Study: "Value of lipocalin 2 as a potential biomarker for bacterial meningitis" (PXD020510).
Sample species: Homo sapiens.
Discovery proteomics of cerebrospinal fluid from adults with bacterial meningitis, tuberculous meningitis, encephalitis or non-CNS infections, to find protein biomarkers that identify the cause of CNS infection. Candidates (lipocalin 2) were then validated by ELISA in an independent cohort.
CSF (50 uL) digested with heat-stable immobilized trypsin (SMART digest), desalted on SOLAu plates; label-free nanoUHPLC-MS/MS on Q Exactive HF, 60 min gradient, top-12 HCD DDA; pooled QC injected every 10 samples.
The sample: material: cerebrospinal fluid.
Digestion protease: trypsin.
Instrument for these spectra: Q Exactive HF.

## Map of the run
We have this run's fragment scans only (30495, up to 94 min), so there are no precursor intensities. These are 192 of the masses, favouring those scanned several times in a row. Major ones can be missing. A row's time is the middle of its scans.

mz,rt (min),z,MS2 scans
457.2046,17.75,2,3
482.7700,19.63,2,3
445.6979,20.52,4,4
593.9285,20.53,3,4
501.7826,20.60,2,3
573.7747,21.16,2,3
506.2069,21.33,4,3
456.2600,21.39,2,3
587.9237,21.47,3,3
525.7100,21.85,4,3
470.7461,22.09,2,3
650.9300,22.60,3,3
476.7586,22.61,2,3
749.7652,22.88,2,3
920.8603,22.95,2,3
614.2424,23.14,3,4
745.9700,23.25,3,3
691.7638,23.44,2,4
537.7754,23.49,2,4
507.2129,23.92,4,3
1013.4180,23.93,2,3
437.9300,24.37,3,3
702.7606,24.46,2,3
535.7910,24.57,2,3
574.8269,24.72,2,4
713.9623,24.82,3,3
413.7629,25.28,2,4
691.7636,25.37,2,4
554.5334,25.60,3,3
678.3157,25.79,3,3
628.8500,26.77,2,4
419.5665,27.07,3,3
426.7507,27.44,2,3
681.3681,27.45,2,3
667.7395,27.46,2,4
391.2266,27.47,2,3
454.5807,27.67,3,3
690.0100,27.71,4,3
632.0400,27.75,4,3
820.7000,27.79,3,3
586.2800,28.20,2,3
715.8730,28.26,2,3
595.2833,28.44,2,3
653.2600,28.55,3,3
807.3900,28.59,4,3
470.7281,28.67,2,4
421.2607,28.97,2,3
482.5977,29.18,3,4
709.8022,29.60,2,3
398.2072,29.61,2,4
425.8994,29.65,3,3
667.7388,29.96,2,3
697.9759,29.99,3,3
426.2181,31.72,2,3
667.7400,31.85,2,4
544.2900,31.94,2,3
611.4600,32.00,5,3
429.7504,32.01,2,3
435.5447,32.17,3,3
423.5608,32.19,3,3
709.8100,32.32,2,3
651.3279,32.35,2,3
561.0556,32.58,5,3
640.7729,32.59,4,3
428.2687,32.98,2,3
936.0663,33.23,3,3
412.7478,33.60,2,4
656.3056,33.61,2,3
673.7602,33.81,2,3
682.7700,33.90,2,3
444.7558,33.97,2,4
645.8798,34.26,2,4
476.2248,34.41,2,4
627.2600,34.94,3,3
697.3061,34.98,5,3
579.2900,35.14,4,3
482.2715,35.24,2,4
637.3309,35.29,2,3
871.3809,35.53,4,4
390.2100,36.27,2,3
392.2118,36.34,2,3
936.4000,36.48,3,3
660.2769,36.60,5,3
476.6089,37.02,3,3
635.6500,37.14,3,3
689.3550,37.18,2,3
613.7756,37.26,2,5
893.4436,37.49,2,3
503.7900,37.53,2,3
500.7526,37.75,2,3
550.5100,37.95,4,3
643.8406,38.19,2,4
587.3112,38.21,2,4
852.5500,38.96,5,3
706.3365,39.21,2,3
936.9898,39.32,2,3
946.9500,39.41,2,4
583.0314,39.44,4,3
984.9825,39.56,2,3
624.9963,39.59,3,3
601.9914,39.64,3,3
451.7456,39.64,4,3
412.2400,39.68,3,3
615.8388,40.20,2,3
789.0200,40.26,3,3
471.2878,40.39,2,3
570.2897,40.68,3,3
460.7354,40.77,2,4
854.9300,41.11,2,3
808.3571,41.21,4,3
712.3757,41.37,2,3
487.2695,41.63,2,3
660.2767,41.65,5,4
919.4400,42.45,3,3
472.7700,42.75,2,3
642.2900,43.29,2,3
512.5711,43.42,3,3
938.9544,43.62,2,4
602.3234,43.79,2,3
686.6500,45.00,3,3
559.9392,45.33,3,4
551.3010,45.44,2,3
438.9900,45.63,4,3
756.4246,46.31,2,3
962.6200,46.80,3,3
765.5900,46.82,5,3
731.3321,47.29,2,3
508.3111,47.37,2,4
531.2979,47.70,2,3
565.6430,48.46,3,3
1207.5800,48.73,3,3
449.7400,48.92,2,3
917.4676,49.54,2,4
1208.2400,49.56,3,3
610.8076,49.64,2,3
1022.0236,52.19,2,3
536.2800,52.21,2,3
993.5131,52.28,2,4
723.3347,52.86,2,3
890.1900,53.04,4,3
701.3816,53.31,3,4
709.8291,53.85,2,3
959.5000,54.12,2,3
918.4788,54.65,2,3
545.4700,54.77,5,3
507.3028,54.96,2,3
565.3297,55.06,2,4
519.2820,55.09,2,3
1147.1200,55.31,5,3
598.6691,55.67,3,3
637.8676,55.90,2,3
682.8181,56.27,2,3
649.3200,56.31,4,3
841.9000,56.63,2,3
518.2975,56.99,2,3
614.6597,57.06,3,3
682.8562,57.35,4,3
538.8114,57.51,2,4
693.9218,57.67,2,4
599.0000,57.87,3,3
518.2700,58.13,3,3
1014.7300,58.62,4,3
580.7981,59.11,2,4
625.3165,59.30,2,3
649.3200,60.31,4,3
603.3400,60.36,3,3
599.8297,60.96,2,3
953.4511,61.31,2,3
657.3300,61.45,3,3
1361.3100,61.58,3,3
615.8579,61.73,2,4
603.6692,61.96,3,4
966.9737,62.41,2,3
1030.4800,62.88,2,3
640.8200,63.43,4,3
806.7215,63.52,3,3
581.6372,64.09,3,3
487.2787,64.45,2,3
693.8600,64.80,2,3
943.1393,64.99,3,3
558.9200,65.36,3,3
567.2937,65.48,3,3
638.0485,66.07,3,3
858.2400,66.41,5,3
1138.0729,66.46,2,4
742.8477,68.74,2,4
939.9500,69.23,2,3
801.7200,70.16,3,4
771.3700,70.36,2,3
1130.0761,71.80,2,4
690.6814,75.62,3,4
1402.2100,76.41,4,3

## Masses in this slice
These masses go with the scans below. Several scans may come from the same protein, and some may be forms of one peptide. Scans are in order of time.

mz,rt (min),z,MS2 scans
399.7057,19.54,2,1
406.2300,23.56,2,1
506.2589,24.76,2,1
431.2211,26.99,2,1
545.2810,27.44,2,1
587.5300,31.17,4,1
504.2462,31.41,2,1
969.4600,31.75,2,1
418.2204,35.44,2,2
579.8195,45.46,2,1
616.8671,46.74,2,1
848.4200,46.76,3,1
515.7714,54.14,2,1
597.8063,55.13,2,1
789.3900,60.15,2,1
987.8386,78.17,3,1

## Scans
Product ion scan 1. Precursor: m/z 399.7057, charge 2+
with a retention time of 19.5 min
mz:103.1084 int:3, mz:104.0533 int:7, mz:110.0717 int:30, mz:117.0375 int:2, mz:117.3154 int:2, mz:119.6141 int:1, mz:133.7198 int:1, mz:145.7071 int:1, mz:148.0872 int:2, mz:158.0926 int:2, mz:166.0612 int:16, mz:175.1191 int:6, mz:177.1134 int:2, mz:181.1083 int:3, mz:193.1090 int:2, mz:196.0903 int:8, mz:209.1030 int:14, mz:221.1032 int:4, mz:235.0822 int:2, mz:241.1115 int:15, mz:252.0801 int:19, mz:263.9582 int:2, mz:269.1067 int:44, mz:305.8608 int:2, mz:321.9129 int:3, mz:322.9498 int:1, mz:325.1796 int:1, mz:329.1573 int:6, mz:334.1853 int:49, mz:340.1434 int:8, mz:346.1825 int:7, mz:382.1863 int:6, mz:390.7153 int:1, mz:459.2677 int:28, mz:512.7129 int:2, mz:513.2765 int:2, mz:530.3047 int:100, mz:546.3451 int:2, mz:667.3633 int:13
Proposed peptides:
- MHAINGR 0.99
From: Ceruloplasmin (CP, P00450)
Peak identities: immonium M at 104.0533, immonium H at 110.0717, y1-NH3 at 158.0926, y1 at 175.1191, HA-CO internal at 181.1083, HA internal at 209.1030, a2 at 241.1115, b2 at 269.1067, y3-NH3 at 329.1573, y6 2+ at 334.1853, b3 at 340.1434, y3 at 346.1825, y4 at 459.2677, y5-NH3 at 513.2765, y5 at 530.3047, y6 at 667.3633

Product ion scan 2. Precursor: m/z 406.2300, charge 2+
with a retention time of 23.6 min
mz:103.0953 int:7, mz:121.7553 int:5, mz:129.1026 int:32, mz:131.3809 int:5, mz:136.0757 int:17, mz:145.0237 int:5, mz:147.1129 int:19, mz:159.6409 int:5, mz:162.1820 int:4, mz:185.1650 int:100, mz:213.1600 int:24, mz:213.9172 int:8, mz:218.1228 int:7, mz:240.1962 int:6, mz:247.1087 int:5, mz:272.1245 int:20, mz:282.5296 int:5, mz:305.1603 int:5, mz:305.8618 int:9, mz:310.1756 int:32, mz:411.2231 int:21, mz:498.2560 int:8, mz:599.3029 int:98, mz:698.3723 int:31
Proposed peptides:
- IVTSTYK 0.99
From: Cathepsin Z (CTSZ, Q9UBR2)
Peak identities: y1-H2O at 129.1026, immonium Y at 136.0757, y1 at 147.1129, a2 at 185.1650, b2 at 213.1600, y2 at 310.1756, y3 at 411.2231, y4 at 498.2560, y5 at 599.3029, y6 at 698.3723

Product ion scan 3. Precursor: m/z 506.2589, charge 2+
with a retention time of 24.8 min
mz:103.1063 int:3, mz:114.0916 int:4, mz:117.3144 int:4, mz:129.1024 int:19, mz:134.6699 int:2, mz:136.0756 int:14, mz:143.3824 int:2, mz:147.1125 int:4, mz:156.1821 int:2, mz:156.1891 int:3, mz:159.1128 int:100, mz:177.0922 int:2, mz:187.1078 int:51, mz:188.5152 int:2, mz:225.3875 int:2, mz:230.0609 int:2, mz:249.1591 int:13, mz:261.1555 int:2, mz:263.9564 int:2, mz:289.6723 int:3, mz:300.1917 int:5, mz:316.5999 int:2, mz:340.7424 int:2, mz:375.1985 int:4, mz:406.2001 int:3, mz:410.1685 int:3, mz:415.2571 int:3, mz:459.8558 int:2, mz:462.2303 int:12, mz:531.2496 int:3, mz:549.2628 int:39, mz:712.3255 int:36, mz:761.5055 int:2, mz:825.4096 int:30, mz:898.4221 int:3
Proposed peptides:
- SVLYSSNNK 0.99
From: Immunoglobulin kappa variable 4-1 (IGKV4-1, P06312)
Peak identities: y1-H2O at 129.1024, immonium Y at 136.0756, y1 at 147.1125, a2 at 159.1128, b2 at 187.1078, y2 at 261.1555, b3 at 300.1917, y3 at 375.1985, y4 at 462.2303, y5-H2O at 531.2496, y5 at 549.2628, y6 at 712.3255, y7 at 825.4096

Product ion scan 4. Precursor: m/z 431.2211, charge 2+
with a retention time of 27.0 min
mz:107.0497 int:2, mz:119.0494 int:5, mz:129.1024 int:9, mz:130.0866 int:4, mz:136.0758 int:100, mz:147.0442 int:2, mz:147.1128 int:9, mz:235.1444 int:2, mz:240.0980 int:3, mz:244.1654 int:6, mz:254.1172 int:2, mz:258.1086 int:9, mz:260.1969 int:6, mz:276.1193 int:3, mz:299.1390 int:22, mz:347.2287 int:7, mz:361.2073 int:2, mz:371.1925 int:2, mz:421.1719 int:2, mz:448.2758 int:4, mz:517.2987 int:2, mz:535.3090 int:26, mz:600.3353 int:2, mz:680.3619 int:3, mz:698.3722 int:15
Proposed peptides:
- YYSTSLK 0.99
From: Immunoglobulin heavy variable 2-70 (IGHV2-70, P01814)
Peak identities: y1-H2O at 129.1024, y1-NH3 at 130.0866, immonium Y at 136.0758, y1 at 147.1128, STS-H2O internal at 258.1086, y2 at 260.1969, STS internal at 276.1193, a2 at 299.1390, y3 at 347.2287, y4 at 448.2758, y5-H2O at 517.2987, y5 at 535.3090, y6-H2O at 680.3619, y6 at 698.3722

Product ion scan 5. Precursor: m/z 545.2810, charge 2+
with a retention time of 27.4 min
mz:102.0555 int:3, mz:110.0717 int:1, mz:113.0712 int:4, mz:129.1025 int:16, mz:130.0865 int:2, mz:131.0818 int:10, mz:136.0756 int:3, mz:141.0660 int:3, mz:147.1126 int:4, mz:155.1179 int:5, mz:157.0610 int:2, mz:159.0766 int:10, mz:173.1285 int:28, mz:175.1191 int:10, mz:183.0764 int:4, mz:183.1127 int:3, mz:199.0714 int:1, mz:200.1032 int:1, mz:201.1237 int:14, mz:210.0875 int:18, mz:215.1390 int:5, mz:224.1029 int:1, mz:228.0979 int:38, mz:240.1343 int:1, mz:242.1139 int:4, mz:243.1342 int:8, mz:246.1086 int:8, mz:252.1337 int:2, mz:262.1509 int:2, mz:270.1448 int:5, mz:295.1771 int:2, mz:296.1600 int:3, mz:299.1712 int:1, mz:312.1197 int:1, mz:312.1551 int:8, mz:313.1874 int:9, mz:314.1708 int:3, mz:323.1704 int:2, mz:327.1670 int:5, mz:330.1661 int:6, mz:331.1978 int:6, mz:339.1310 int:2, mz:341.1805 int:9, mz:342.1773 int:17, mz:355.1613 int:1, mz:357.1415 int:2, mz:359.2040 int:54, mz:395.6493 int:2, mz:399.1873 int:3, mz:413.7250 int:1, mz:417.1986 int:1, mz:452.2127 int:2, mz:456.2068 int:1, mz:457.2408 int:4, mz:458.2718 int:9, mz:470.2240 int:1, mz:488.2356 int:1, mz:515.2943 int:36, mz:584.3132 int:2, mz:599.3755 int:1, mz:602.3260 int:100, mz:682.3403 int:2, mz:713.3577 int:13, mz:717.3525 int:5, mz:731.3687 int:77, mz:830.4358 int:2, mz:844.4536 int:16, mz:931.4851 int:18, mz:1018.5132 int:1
Proposed peptides:
- ASSLESGVPSR 0.99
From: Immunoglobulin kappa light chain (P0DOX7) (or a close relative)
Peak identities: immonium E at 102.0555, a2 at 131.0818, b2-H2O at 141.0660, b2 at 159.0766, SL-CO internal at 173.1285, y1 at 175.1191, SL-H2O internal at 183.1127, SL internal at 201.1237, LE-CO internal at 215.1390, b3-H2O at 228.0979, LE internal at 243.1342, b3 at 246.1086, y2 at 262.1509, SLE-H2O internal at 312.1551, SLE internal at 330.1661, b4-H2O at 341.1805, y3-NH3 at 342.1773, y3 at 359.2040, y8-H2O 2+ at 413.7250, SSLE internal at 417.1986, y9-H2O 2+ at 457.2408, y4 at 458.2718, b5-H2O at 470.2240, b5 at 488.2356, y5 at 515.2943, y6-H2O at 584.3132, y6 at 602.3260, y8 at 844.4536, y9 at 931.4851, y10 at 1018.5132

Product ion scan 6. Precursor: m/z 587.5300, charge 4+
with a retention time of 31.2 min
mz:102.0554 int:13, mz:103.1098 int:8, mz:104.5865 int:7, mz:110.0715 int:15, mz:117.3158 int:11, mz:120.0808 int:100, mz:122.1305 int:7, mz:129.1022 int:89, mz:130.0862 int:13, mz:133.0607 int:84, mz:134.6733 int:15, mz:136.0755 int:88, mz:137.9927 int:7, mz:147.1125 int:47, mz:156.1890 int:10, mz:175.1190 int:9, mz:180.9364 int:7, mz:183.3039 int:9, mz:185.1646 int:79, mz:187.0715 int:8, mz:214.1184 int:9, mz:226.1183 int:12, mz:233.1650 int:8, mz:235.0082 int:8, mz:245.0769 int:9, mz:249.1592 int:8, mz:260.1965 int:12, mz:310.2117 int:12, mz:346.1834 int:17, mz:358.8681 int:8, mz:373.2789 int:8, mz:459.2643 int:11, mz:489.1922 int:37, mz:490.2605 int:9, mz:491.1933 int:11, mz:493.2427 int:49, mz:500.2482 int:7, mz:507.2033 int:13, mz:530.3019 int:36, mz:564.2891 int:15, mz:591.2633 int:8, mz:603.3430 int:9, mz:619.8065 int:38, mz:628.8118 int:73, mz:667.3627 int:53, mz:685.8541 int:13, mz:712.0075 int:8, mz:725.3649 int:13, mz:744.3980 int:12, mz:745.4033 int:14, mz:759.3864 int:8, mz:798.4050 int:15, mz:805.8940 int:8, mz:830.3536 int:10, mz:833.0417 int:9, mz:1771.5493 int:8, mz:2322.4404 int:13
Proposed peptides: no reliable match

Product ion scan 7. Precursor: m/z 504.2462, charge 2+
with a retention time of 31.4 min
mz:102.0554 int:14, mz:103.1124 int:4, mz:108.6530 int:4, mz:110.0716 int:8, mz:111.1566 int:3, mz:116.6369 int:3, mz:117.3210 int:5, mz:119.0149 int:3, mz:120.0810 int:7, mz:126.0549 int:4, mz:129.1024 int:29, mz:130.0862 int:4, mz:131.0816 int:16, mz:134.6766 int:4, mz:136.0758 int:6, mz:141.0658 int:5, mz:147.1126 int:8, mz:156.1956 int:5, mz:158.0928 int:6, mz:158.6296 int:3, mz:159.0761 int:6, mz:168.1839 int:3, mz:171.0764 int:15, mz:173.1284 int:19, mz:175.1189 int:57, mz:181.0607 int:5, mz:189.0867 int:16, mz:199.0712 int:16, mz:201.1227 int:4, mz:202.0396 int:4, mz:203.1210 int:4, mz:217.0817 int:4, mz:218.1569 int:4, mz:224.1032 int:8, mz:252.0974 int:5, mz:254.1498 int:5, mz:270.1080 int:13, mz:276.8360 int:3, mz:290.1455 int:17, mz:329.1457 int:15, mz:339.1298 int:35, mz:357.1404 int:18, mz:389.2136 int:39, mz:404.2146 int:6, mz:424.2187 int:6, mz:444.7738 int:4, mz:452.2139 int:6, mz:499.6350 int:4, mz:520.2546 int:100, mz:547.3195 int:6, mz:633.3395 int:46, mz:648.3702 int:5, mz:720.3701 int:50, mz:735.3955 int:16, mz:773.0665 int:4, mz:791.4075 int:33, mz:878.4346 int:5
Proposed peptides:
- ESASLMVDR 0.99
From: Complement C2 (C2, P06681)
Peak identities: a1 at 102.0554, SA-CO internal at 131.0816, SA-H2O internal at 141.0658, y1-NH3 at 158.0928, SA internal at 159.0761, SL-CO internal at 173.1284, y1 at 175.1189, a2 at 189.0867, b2-H2O at 199.0712, SL internal at 201.1227, b2 at 217.0817, b3-H2O at 270.1080, y2 at 290.1455, b4-H2O at 357.1404, y3 at 389.2136, y4 at 520.2546, y5 at 633.3395, y6 at 720.3701, y7 at 791.4075, y8 at 878.4346

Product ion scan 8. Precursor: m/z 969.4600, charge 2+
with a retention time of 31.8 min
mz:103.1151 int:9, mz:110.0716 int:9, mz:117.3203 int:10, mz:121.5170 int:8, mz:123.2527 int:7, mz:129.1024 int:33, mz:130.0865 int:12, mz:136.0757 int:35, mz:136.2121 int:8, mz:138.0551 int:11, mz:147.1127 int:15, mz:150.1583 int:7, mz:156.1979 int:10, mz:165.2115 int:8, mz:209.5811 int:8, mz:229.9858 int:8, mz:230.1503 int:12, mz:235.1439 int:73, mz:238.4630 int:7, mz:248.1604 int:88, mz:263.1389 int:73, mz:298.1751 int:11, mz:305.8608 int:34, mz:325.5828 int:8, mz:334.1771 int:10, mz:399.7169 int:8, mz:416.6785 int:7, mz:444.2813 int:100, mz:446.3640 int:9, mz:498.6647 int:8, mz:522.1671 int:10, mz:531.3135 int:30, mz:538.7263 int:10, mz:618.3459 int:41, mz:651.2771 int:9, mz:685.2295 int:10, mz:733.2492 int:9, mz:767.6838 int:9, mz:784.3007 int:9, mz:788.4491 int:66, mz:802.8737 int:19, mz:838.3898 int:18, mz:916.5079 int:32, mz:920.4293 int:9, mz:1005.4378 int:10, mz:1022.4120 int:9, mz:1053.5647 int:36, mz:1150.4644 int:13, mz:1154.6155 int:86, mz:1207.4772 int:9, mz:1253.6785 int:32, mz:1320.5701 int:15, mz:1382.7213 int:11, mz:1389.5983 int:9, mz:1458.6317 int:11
Proposed peptides:
- VYAC[+119.0041]EVTHQGLSSPVTK 0.40
From: Immunoglobulin kappa light chain (P0DOX7) (or a close relative), if the peptide is right
Peak identities: immonium H at 110.0716, y1-H2O at 129.1024, y1-NH3 at 130.0865, immonium Y at 136.0757, y1 at 147.1127, y2-H2O at 230.1503, a2 at 235.1439, y2 at 248.1604, b2 at 263.1389, PVT internal at 298.1751, b3 at 334.1771, y4 at 444.2813, AC[+119.0041]EV internal at 522.1671, y5 at 531.3135, y6 at 618.3459, b5 at 685.2295, b6 at 784.3007, y8 at 788.4491, y14 2+ at 802.8737, y15 2+ at 838.3898, y9 at 916.5079, b8 at 1022.4120, y10 at 1053.5647, b9 at 1150.4644, y11 at 1154.6155, b10 at 1207.4772, y12 at 1253.6785, b11 at 1320.5701, y13 at 1382.7213, b12-H2O at 1389.5983

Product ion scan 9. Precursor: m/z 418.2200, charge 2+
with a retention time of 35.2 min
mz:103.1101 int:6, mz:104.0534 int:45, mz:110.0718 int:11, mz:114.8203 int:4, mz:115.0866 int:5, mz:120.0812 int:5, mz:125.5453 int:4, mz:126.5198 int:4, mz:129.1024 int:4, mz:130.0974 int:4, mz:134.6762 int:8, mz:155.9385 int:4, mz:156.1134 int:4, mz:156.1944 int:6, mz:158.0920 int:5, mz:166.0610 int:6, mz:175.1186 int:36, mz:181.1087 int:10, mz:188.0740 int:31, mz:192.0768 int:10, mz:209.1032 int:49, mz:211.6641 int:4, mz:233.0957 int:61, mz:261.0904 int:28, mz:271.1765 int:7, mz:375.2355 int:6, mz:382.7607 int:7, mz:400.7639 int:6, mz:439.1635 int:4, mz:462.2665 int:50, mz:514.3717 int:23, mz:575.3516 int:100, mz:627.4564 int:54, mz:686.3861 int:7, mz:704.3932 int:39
Proposed peptides:
- MELSSLR 0.99
From: Immunoglobulin heavy variable 1-69D (IGHV1-69D, A0A0B4J2H0) (or a close relative)
Peak identities: immonium M at 104.0534, y1-NH3 at 158.0920, y1 at 175.1186, a2 at 233.0957, b2 at 261.0904, y2-NH3 at 271.1765, y3 at 375.2355, y4 at 462.2665, y5 at 575.3516, y6-H2O at 686.3861, y6 at 704.3932

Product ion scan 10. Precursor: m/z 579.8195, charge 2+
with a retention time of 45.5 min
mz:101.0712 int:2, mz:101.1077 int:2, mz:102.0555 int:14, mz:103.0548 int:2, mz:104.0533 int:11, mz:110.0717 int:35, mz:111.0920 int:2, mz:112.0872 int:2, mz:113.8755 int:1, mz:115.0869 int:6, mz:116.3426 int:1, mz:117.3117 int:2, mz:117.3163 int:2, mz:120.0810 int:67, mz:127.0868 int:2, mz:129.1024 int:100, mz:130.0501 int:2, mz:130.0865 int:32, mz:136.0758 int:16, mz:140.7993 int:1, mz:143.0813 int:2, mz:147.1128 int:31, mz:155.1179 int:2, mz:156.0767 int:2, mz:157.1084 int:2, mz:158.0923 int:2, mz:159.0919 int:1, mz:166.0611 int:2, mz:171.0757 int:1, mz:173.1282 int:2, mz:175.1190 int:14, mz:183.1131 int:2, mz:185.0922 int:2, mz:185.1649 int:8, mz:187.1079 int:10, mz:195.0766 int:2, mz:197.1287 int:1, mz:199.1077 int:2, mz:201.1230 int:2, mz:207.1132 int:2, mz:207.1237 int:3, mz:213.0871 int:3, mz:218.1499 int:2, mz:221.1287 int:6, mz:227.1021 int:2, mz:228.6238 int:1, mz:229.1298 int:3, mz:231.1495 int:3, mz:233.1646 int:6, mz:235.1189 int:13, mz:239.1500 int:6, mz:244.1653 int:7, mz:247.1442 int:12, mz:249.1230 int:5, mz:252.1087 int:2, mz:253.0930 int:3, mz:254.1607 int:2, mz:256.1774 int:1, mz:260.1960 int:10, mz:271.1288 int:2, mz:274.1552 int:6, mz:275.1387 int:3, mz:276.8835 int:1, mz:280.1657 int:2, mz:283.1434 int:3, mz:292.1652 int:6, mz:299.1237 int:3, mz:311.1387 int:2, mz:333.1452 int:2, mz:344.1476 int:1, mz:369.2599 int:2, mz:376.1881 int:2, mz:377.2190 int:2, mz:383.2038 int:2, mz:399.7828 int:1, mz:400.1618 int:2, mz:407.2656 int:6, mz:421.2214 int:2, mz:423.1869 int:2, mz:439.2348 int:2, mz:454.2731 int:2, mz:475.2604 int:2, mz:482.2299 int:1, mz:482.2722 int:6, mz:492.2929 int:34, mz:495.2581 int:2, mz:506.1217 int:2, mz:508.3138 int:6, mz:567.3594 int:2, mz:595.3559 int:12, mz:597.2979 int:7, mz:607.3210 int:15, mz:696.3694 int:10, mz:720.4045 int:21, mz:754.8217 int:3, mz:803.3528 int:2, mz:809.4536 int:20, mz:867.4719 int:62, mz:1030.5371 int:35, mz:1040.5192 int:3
Proposed peptides:
- KYFIDFVAR 0.99
From: Kininogen-1 (KNG1, P01042)
Peak identities: a1 at 101.1077, immonium R-NH3 at 112.0872, immonium F at 120.0810, immonium Y at 136.0758, y1-H2O at 157.1084, y1-NH3 at 158.0923, y1 at 175.1190, y2-NH3 at 229.1298, b2-H2O at 274.1552, b2-NH3 at 275.1387, b2 at 292.1652, FID internal at 376.1881, b3-H2O at 421.2214, b3 at 439.2348, y4 at 492.2929, y5 at 607.3210, y6 at 720.4045, y7 at 867.4719, y8 at 1030.5371

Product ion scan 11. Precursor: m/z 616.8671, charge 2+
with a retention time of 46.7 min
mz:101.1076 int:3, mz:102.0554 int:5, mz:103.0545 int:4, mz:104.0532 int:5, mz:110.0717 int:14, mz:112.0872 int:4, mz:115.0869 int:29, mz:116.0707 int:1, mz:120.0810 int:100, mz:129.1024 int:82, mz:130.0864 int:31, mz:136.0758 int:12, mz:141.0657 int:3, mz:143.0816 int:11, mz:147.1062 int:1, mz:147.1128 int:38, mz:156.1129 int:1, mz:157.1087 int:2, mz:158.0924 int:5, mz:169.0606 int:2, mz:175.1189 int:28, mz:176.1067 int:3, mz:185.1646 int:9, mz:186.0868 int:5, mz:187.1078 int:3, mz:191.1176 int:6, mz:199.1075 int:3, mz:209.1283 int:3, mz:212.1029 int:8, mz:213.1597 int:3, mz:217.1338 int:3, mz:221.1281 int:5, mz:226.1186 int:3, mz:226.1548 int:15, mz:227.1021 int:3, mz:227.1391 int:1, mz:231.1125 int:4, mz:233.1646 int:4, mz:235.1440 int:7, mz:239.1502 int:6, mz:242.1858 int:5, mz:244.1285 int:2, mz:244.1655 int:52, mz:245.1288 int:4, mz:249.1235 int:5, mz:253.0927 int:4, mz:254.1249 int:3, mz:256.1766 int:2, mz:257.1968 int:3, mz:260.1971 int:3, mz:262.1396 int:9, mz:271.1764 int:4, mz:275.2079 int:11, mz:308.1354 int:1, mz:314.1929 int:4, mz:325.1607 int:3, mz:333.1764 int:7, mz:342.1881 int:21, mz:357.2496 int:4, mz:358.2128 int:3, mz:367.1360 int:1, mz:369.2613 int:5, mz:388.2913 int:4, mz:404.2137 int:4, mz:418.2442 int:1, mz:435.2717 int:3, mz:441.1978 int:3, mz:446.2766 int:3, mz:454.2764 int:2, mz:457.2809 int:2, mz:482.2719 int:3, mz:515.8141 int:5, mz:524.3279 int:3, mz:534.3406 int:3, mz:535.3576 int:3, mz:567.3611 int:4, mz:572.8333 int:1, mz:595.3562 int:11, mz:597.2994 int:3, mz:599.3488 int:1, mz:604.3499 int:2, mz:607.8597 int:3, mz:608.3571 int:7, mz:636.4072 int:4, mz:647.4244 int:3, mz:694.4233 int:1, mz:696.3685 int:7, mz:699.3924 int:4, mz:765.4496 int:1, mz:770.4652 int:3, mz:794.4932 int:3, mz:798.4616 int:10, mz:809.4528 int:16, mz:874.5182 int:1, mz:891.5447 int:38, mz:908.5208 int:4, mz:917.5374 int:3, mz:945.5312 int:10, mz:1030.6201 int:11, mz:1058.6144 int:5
Proposed peptides:
- ANRPFLVFIR 0.99
From: Antithrombin-III (SERPINC1, P01008)
Peak identities: immonium R-NH3 at 112.0872, immonium F at 120.0810, y1-H2O at 157.1087, a2 at 158.0924, b2-NH3 at 169.0606, y1 at 175.1189, b2 at 186.0868, y2-NH3 at 271.1764, a3 at 314.1929, b3-NH3 at 325.1607, b3 at 342.1881, PFL internal at 358.2128, y3-NH3 at 418.2442, y3 at 435.2717, y7 2+ at 446.2766, PFLV internal at 457.2809, y8-NH3 2+ at 515.8141, y8 2+ at 524.3279, y4 at 534.3406, y9-NH3 2+ at 572.8333, PFLVF internal at 604.3499, precursor-H2O 2+ at 607.8597, precursor-NH3 2+ at 608.3571, y5 at 647.4244, b6 at 699.3924, a7 at 770.4652, y6 at 794.4932, b7 at 798.4616, y7-NH3 at 874.5182, y7 at 891.5447, a8 at 917.5374, b8 at 945.5312, y8-NH3 at 1030.6201, b9 at 1058.6144

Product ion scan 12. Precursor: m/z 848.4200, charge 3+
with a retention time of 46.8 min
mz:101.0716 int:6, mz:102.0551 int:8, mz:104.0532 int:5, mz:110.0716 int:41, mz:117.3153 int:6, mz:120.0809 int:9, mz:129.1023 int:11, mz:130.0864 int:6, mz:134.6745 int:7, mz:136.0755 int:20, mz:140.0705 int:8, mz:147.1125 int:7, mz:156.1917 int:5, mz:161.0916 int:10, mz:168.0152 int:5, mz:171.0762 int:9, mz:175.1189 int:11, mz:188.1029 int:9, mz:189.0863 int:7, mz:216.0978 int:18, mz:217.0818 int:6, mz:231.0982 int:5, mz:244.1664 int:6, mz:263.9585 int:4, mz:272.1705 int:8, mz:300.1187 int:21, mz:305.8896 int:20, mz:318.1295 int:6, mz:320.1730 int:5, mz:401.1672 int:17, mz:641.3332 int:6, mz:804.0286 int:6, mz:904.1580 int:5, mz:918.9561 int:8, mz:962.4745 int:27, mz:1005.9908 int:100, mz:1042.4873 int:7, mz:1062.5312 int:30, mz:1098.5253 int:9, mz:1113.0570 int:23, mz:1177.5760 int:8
Proposed peptides:
- LTCTLSSGHSSYIIAWHQQQPGK isolated at M+1 0.90
From: Immunoglobulin lambda variable 4-60 (IGLV4-60, A0A075B6I1)
Peak identities: immonium Q at 101.0716, immonium H at 110.0716, y1-H2O at 129.1023, y1-NH3 at 130.0864, immonium Y at 136.0755, y1 at 147.1125, y16 2+ at 918.9561, y17 2+ at 962.4745, y18 2+ at 1005.9908, y19 2+ at 1062.5312, y20 2+ at 1113.0570

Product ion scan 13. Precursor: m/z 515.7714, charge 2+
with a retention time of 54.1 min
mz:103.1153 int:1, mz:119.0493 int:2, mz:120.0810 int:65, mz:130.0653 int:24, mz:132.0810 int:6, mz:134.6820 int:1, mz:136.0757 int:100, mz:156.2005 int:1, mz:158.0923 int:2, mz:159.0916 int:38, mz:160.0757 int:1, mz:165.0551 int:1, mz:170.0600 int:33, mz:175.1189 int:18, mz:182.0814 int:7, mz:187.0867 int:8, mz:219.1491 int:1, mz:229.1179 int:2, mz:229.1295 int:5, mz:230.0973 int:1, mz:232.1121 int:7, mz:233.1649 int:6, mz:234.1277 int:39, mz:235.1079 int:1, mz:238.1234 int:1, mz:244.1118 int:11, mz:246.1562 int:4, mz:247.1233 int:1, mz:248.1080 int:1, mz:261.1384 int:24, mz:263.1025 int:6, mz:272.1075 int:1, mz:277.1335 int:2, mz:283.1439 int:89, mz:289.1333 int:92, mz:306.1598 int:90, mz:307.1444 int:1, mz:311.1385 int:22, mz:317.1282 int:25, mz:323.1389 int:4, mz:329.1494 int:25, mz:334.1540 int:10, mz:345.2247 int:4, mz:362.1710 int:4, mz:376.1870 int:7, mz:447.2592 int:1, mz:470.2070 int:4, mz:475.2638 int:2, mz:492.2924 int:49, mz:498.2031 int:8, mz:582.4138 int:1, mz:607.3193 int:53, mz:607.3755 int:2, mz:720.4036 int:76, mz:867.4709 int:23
Against scan 10, this peptide measures about 128.10 Da lighter. Shared peaks include that scan's y1, y4, y5, y6 and y7. Moved by the same mass: scan 10's b3 to 311.1385 (b2 here).
Proposed peptides:
- YFIDFVAR 0.99
From: Kininogen-1 (KNG1, P01042)
Peak identities: immonium F at 120.0810, immonium Y at 136.0757, y1-NH3 at 158.0923, y1 at 175.1189, ID internal at 229.1179, y2-NH3 at 229.1295, DF-CO internal at 235.1079, y2 at 246.1562, DF internal at 263.1025, a2 at 283.1439, b2 at 311.1385, y3 at 345.2247, DFV internal at 362.1710, FID internal at 376.1870, y4-NH3 at 475.2638, y4 at 492.2924, y5 at 607.3193, y6 at 720.4036, y7 at 867.4709

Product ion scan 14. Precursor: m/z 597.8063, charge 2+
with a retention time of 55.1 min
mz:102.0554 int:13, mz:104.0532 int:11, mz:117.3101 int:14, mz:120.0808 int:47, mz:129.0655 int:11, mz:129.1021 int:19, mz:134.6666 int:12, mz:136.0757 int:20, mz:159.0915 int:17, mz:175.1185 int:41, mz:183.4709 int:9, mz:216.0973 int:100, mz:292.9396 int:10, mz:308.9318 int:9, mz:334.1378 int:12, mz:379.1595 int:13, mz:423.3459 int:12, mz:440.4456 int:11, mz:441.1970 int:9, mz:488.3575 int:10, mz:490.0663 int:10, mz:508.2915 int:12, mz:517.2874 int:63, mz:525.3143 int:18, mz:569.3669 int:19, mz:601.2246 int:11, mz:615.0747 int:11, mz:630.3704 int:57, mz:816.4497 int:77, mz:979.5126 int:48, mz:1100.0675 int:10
Proposed peptides:
- NTYLWRGER 0.95
From: Ceruloplasmin (CP, P00450)
Peak identities: immonium E at 102.0554, immonium Y at 136.0757, immonium W at 159.0915, y1 at 175.1185, b2 at 216.0973, b3 at 379.1595, y4 at 517.2874, y6 at 816.4497, y7 at 979.5126

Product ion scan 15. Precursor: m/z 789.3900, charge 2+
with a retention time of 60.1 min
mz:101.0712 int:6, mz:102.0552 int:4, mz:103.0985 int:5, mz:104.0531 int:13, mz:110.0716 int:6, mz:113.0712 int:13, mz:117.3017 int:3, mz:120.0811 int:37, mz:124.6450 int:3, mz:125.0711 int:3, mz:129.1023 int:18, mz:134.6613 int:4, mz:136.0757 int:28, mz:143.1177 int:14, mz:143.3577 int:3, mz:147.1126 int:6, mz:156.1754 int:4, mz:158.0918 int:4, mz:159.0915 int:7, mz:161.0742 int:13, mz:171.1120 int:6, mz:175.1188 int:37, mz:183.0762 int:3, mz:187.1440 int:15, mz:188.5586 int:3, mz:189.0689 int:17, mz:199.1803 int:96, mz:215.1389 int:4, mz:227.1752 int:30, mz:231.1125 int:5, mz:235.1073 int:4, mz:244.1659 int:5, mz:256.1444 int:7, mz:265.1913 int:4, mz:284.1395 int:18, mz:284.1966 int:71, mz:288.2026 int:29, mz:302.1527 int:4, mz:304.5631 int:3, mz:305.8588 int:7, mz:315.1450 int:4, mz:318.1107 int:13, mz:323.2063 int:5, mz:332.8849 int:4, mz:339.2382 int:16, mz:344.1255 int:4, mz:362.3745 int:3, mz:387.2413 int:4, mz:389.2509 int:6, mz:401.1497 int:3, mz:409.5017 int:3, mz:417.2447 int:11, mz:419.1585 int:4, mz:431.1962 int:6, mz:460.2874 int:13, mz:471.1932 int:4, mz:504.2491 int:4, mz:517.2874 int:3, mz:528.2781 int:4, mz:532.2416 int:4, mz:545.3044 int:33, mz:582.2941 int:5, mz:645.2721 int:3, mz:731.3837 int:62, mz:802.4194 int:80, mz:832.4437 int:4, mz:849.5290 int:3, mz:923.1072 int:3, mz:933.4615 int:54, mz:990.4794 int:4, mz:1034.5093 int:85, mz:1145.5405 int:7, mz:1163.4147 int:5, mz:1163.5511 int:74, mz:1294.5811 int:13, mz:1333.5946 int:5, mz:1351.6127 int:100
Proposed peptides:
- LLGMETMAWQEIR 0.90
From: Complement C2 (C2, P06681)
Peak identities: immonium Q at 101.0712, immonium E at 102.0552, immonium M at 104.0531, LG-CO internal at 143.1177, y1-NH3 at 158.0918, immonium W at 159.0915, GM-CO internal at 161.0742, LG internal at 171.1120, y1 at 175.1188, GM internal at 189.0689, a2 at 199.1803, b2 at 227.1752, b3 at 284.1966, y2 at 288.2026, LGM internal at 302.1527, WQ internal at 315.1450, GME internal at 318.1107, y3 at 417.2447, GMET internal at 419.1585, LGME internal at 431.1962, y4-NH3 at 528.2781, y4 at 545.3044, y5 at 731.3837, y6 at 802.4194, y7 at 933.4615, y8 at 1034.5093, y9-H2O at 1145.5405, y9 at 1163.5511, y10 at 1294.5811, y11-H2O at 1333.5946, y11 at 1351.6127

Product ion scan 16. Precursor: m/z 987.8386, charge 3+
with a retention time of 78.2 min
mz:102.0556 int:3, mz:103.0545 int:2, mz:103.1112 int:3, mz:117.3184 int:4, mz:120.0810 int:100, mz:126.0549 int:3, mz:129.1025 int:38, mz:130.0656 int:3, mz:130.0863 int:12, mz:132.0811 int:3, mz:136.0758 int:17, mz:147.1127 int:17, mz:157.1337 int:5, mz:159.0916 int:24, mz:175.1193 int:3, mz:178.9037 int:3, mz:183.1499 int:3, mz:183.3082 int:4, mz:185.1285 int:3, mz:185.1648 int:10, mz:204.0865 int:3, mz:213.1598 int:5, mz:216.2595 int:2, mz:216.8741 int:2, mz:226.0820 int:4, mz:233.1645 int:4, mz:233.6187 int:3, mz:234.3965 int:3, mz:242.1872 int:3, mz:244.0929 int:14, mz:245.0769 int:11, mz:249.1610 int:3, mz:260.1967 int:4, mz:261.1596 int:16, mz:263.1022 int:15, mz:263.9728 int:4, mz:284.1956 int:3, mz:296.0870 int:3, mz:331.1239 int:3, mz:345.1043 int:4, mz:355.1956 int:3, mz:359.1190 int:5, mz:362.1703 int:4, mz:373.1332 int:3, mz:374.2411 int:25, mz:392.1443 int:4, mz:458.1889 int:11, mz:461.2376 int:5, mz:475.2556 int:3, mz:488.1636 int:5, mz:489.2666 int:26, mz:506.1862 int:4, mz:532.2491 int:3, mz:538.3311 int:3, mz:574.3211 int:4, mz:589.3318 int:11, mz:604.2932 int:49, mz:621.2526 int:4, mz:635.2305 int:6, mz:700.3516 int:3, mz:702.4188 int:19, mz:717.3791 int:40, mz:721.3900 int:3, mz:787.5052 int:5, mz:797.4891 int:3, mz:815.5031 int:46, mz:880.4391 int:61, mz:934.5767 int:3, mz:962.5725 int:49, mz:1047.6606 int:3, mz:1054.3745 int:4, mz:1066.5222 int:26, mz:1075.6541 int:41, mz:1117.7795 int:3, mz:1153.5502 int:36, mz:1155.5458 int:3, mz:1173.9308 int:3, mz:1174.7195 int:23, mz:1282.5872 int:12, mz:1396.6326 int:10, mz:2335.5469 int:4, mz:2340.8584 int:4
Proposed peptides:
- KLEFALLFLVFDENESWYLDDNIK 0.99
From: Ceruloplasmin (CP, P00450)
Peak identities: immonium E at 102.0556, immonium F at 120.0810, y1-H2O at 129.1025, y1-NH3 at 130.0863, immonium Y at 136.0758, y1 at 147.1127, AL-CO internal at 157.1337, immonium W at 159.0916, AL internal at 185.1285, LV-CO internal at 185.1648, LV internal at 213.1598, EN-H2O internal at 226.0820, LF-CO internal at 233.1645, b2 at 242.1872, EN internal at 244.0929, DE internal at 245.0769, y2 at 260.1967, LF internal at 261.1596, FD internal at 263.1022, NES internal at 331.1239, DDN internal at 345.1043, DEN internal at 359.1190, VFD internal at 362.1703, ENE internal at 373.1332, y3 at 374.2411, FDE internal at 392.1443, LDDN internal at 458.1889, LEFA internal at 461.2376, LVFD internal at 475.2556, DENE internal at 488.1636, y4 at 489.2666, FDEN internal at 506.1862, b9 2+ at 538.3311, b5 at 589.3318, y5 at 604.2932, y6-NH3 at 700.3516, b6 at 702.4188, y6 at 717.3791, a7 at 787.5052, b7-H2O at 797.4891, b7 at 815.5031, y7 at 880.4391, a8 at 934.5767, b8 at 962.5725, a9 at 1047.6606, y8 at 1066.5222, b9 at 1075.6541, y9 at 1153.5502, b10 at 1174.7195, y10 at 1282.5872, y11 at 1396.6326

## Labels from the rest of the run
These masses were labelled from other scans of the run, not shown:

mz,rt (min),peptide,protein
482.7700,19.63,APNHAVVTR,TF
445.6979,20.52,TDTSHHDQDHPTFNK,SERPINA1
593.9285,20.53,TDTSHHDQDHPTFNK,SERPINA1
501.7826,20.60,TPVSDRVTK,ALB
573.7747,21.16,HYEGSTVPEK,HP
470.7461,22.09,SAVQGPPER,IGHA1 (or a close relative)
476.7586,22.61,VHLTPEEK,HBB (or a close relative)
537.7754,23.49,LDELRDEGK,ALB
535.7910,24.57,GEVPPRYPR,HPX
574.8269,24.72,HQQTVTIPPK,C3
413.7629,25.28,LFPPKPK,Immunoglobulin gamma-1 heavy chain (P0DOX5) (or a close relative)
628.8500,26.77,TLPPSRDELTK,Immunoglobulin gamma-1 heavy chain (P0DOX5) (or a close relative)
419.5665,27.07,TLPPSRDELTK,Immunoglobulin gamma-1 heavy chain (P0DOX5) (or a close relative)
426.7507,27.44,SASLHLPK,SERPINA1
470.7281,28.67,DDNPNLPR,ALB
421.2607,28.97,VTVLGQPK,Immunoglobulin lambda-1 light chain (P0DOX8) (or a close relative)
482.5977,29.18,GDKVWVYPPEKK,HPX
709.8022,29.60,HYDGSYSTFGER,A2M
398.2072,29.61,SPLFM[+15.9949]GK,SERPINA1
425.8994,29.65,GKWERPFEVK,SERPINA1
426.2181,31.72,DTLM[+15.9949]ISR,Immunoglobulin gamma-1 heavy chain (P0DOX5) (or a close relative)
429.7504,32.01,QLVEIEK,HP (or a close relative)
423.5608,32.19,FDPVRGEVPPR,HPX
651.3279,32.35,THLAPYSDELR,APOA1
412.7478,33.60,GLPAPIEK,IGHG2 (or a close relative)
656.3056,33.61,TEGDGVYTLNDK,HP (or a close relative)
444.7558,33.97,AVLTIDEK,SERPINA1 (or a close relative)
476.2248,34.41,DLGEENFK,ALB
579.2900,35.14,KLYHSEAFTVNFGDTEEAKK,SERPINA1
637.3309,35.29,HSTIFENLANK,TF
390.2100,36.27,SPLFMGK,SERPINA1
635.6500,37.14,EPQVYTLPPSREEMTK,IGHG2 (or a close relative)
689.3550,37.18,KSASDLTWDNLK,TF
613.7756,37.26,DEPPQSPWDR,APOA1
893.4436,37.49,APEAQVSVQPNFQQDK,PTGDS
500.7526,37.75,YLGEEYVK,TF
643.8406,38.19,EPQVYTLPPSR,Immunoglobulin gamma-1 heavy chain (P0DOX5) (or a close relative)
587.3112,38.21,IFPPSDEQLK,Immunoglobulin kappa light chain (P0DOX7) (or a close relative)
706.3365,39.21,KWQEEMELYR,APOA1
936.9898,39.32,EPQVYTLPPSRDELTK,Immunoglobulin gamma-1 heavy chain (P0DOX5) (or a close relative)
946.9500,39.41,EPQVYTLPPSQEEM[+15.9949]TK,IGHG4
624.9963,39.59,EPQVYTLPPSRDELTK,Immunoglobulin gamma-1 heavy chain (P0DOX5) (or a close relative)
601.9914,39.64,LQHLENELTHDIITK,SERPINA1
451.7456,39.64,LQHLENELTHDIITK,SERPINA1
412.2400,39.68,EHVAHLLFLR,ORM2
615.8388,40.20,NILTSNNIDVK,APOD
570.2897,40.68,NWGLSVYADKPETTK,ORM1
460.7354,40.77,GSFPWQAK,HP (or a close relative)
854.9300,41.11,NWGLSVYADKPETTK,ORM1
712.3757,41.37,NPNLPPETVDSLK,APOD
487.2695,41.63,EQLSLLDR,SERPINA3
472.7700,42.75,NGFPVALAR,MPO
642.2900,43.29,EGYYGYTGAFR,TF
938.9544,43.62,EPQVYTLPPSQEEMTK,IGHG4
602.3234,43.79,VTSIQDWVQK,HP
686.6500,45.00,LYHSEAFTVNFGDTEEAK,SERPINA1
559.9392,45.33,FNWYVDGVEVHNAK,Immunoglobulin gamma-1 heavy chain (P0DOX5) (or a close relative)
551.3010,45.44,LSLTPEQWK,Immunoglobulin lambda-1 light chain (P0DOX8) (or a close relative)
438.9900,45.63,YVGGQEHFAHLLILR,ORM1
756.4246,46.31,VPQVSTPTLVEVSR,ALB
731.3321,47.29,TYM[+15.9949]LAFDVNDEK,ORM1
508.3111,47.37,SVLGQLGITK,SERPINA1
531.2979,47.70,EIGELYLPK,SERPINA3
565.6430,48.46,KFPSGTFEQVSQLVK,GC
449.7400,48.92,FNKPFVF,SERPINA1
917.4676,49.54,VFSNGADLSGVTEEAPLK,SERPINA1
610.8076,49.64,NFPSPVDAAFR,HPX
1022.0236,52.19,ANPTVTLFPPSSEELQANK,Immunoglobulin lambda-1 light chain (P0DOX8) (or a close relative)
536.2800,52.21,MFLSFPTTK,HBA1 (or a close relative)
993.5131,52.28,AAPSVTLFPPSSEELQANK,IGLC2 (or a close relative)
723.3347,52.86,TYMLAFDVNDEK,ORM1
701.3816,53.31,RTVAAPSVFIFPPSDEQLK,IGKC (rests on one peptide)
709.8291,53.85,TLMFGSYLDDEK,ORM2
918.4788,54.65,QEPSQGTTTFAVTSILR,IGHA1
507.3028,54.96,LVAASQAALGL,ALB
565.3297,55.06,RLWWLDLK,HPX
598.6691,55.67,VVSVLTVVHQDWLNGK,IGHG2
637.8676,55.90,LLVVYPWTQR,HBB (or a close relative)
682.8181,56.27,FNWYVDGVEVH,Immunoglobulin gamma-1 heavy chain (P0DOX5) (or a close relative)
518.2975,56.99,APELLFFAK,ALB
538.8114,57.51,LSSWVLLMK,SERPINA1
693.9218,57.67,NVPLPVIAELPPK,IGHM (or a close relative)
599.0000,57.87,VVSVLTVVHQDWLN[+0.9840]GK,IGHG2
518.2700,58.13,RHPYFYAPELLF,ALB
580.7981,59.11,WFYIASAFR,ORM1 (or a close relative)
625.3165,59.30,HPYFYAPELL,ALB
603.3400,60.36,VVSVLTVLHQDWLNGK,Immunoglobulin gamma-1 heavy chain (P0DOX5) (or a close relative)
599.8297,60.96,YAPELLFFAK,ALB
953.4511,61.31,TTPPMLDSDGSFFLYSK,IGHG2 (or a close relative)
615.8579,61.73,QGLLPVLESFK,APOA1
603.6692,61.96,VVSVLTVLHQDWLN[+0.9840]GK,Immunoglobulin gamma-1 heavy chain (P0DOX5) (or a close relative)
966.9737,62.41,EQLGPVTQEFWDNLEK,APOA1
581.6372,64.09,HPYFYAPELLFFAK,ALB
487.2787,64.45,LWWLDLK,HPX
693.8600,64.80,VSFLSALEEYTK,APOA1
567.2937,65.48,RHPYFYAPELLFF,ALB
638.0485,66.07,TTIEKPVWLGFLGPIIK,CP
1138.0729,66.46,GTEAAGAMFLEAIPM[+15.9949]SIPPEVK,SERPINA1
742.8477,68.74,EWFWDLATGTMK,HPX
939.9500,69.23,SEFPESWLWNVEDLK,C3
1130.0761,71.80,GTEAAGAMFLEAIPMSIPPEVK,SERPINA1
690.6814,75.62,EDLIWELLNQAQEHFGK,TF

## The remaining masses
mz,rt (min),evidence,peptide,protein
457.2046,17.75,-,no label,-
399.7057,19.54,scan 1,MHAINGR,CP
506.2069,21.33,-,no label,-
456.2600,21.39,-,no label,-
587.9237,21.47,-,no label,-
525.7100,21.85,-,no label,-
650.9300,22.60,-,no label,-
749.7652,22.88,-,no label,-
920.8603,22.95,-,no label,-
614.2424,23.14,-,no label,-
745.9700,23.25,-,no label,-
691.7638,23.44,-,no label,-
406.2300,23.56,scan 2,IVTSTYK,CTSZ
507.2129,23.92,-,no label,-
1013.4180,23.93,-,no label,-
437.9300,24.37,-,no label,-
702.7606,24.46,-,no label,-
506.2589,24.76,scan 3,SVLYSSNNK,IGKV4-1
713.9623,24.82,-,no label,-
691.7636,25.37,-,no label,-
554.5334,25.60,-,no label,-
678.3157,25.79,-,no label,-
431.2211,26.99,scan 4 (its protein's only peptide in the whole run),YYSTSLK,IGHV2-70 (rests on one peptide)
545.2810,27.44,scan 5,ASSLESGVPSR,Immunoglobulin kappa light chain (P0DOX7) (or a close relative)
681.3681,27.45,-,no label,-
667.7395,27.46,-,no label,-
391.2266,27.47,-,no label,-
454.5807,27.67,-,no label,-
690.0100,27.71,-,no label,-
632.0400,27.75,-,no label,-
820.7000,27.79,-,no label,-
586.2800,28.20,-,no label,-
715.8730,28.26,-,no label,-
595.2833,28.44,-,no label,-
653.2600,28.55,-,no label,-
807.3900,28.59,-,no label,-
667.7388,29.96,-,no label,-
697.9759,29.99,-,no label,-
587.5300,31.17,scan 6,no label,-
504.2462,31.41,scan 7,ESASLMVDR,C2
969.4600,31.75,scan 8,VYAC[+119.0041]EVTHQGLSSPVTK (only a guess),"Immunoglobulin kappa light chain (P0DOX7) (or a close relative), if the peptide is right"
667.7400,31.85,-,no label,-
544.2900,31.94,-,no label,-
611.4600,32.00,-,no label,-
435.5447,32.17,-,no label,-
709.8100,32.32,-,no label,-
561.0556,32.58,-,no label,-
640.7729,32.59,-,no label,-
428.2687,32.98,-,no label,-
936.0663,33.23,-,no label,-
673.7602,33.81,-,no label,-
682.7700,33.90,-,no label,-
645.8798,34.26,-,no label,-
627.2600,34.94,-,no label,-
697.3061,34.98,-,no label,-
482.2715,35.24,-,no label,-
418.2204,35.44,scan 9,MELSSLR,IGHV1-69D (or a close relative)
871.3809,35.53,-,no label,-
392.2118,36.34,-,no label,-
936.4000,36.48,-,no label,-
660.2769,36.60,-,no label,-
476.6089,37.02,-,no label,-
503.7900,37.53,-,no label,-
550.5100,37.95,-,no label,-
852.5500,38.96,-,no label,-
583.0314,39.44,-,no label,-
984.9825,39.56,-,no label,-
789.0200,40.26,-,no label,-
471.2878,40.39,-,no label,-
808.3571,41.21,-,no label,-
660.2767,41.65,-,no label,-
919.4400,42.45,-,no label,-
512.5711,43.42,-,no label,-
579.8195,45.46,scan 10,KYFIDFVAR,KNG1
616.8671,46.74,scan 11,ANRPFLVFIR,SERPINC1
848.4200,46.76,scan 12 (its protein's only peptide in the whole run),LTCTLSSGHSSYIIAWHQQQPGK isolated at M+1,IGLV4-60 (rests on one peptide)
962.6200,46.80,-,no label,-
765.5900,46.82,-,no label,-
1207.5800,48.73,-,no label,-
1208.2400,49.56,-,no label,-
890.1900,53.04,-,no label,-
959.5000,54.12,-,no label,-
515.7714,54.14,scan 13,YFIDFVAR,KNG1
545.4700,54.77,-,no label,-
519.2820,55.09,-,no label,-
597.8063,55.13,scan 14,NTYLWRGER,CP
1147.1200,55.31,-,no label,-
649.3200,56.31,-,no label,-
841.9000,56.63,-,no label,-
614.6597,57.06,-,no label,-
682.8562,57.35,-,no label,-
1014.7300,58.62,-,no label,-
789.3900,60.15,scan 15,LLGMETMAWQEIR,C2
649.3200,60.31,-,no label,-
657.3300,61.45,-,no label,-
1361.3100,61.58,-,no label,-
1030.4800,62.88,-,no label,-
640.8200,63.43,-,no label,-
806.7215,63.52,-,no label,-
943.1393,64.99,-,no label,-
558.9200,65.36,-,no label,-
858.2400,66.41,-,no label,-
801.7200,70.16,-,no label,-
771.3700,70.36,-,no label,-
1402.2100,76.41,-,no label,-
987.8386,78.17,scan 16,KLEFALLFLVFDENESWYLDDNIK,CP

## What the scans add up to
- Scans 1, 14 and 16: 3 peptides of Ceruloplasmin (CP, P00450). These scans cover residues 663-671, 913-936 and 958-964 of its 1065 residues.
- Scans 7 and 15: 2 peptides of Complement C2 (C2, P06681). These scans cover residues 275-283 and 356-368 of its 752 residues.
- Scans 10 and 13: 2 peptides of Kininogen-1 (KNG1, P01042). These scans cover residues 316-324 of its 644 residues.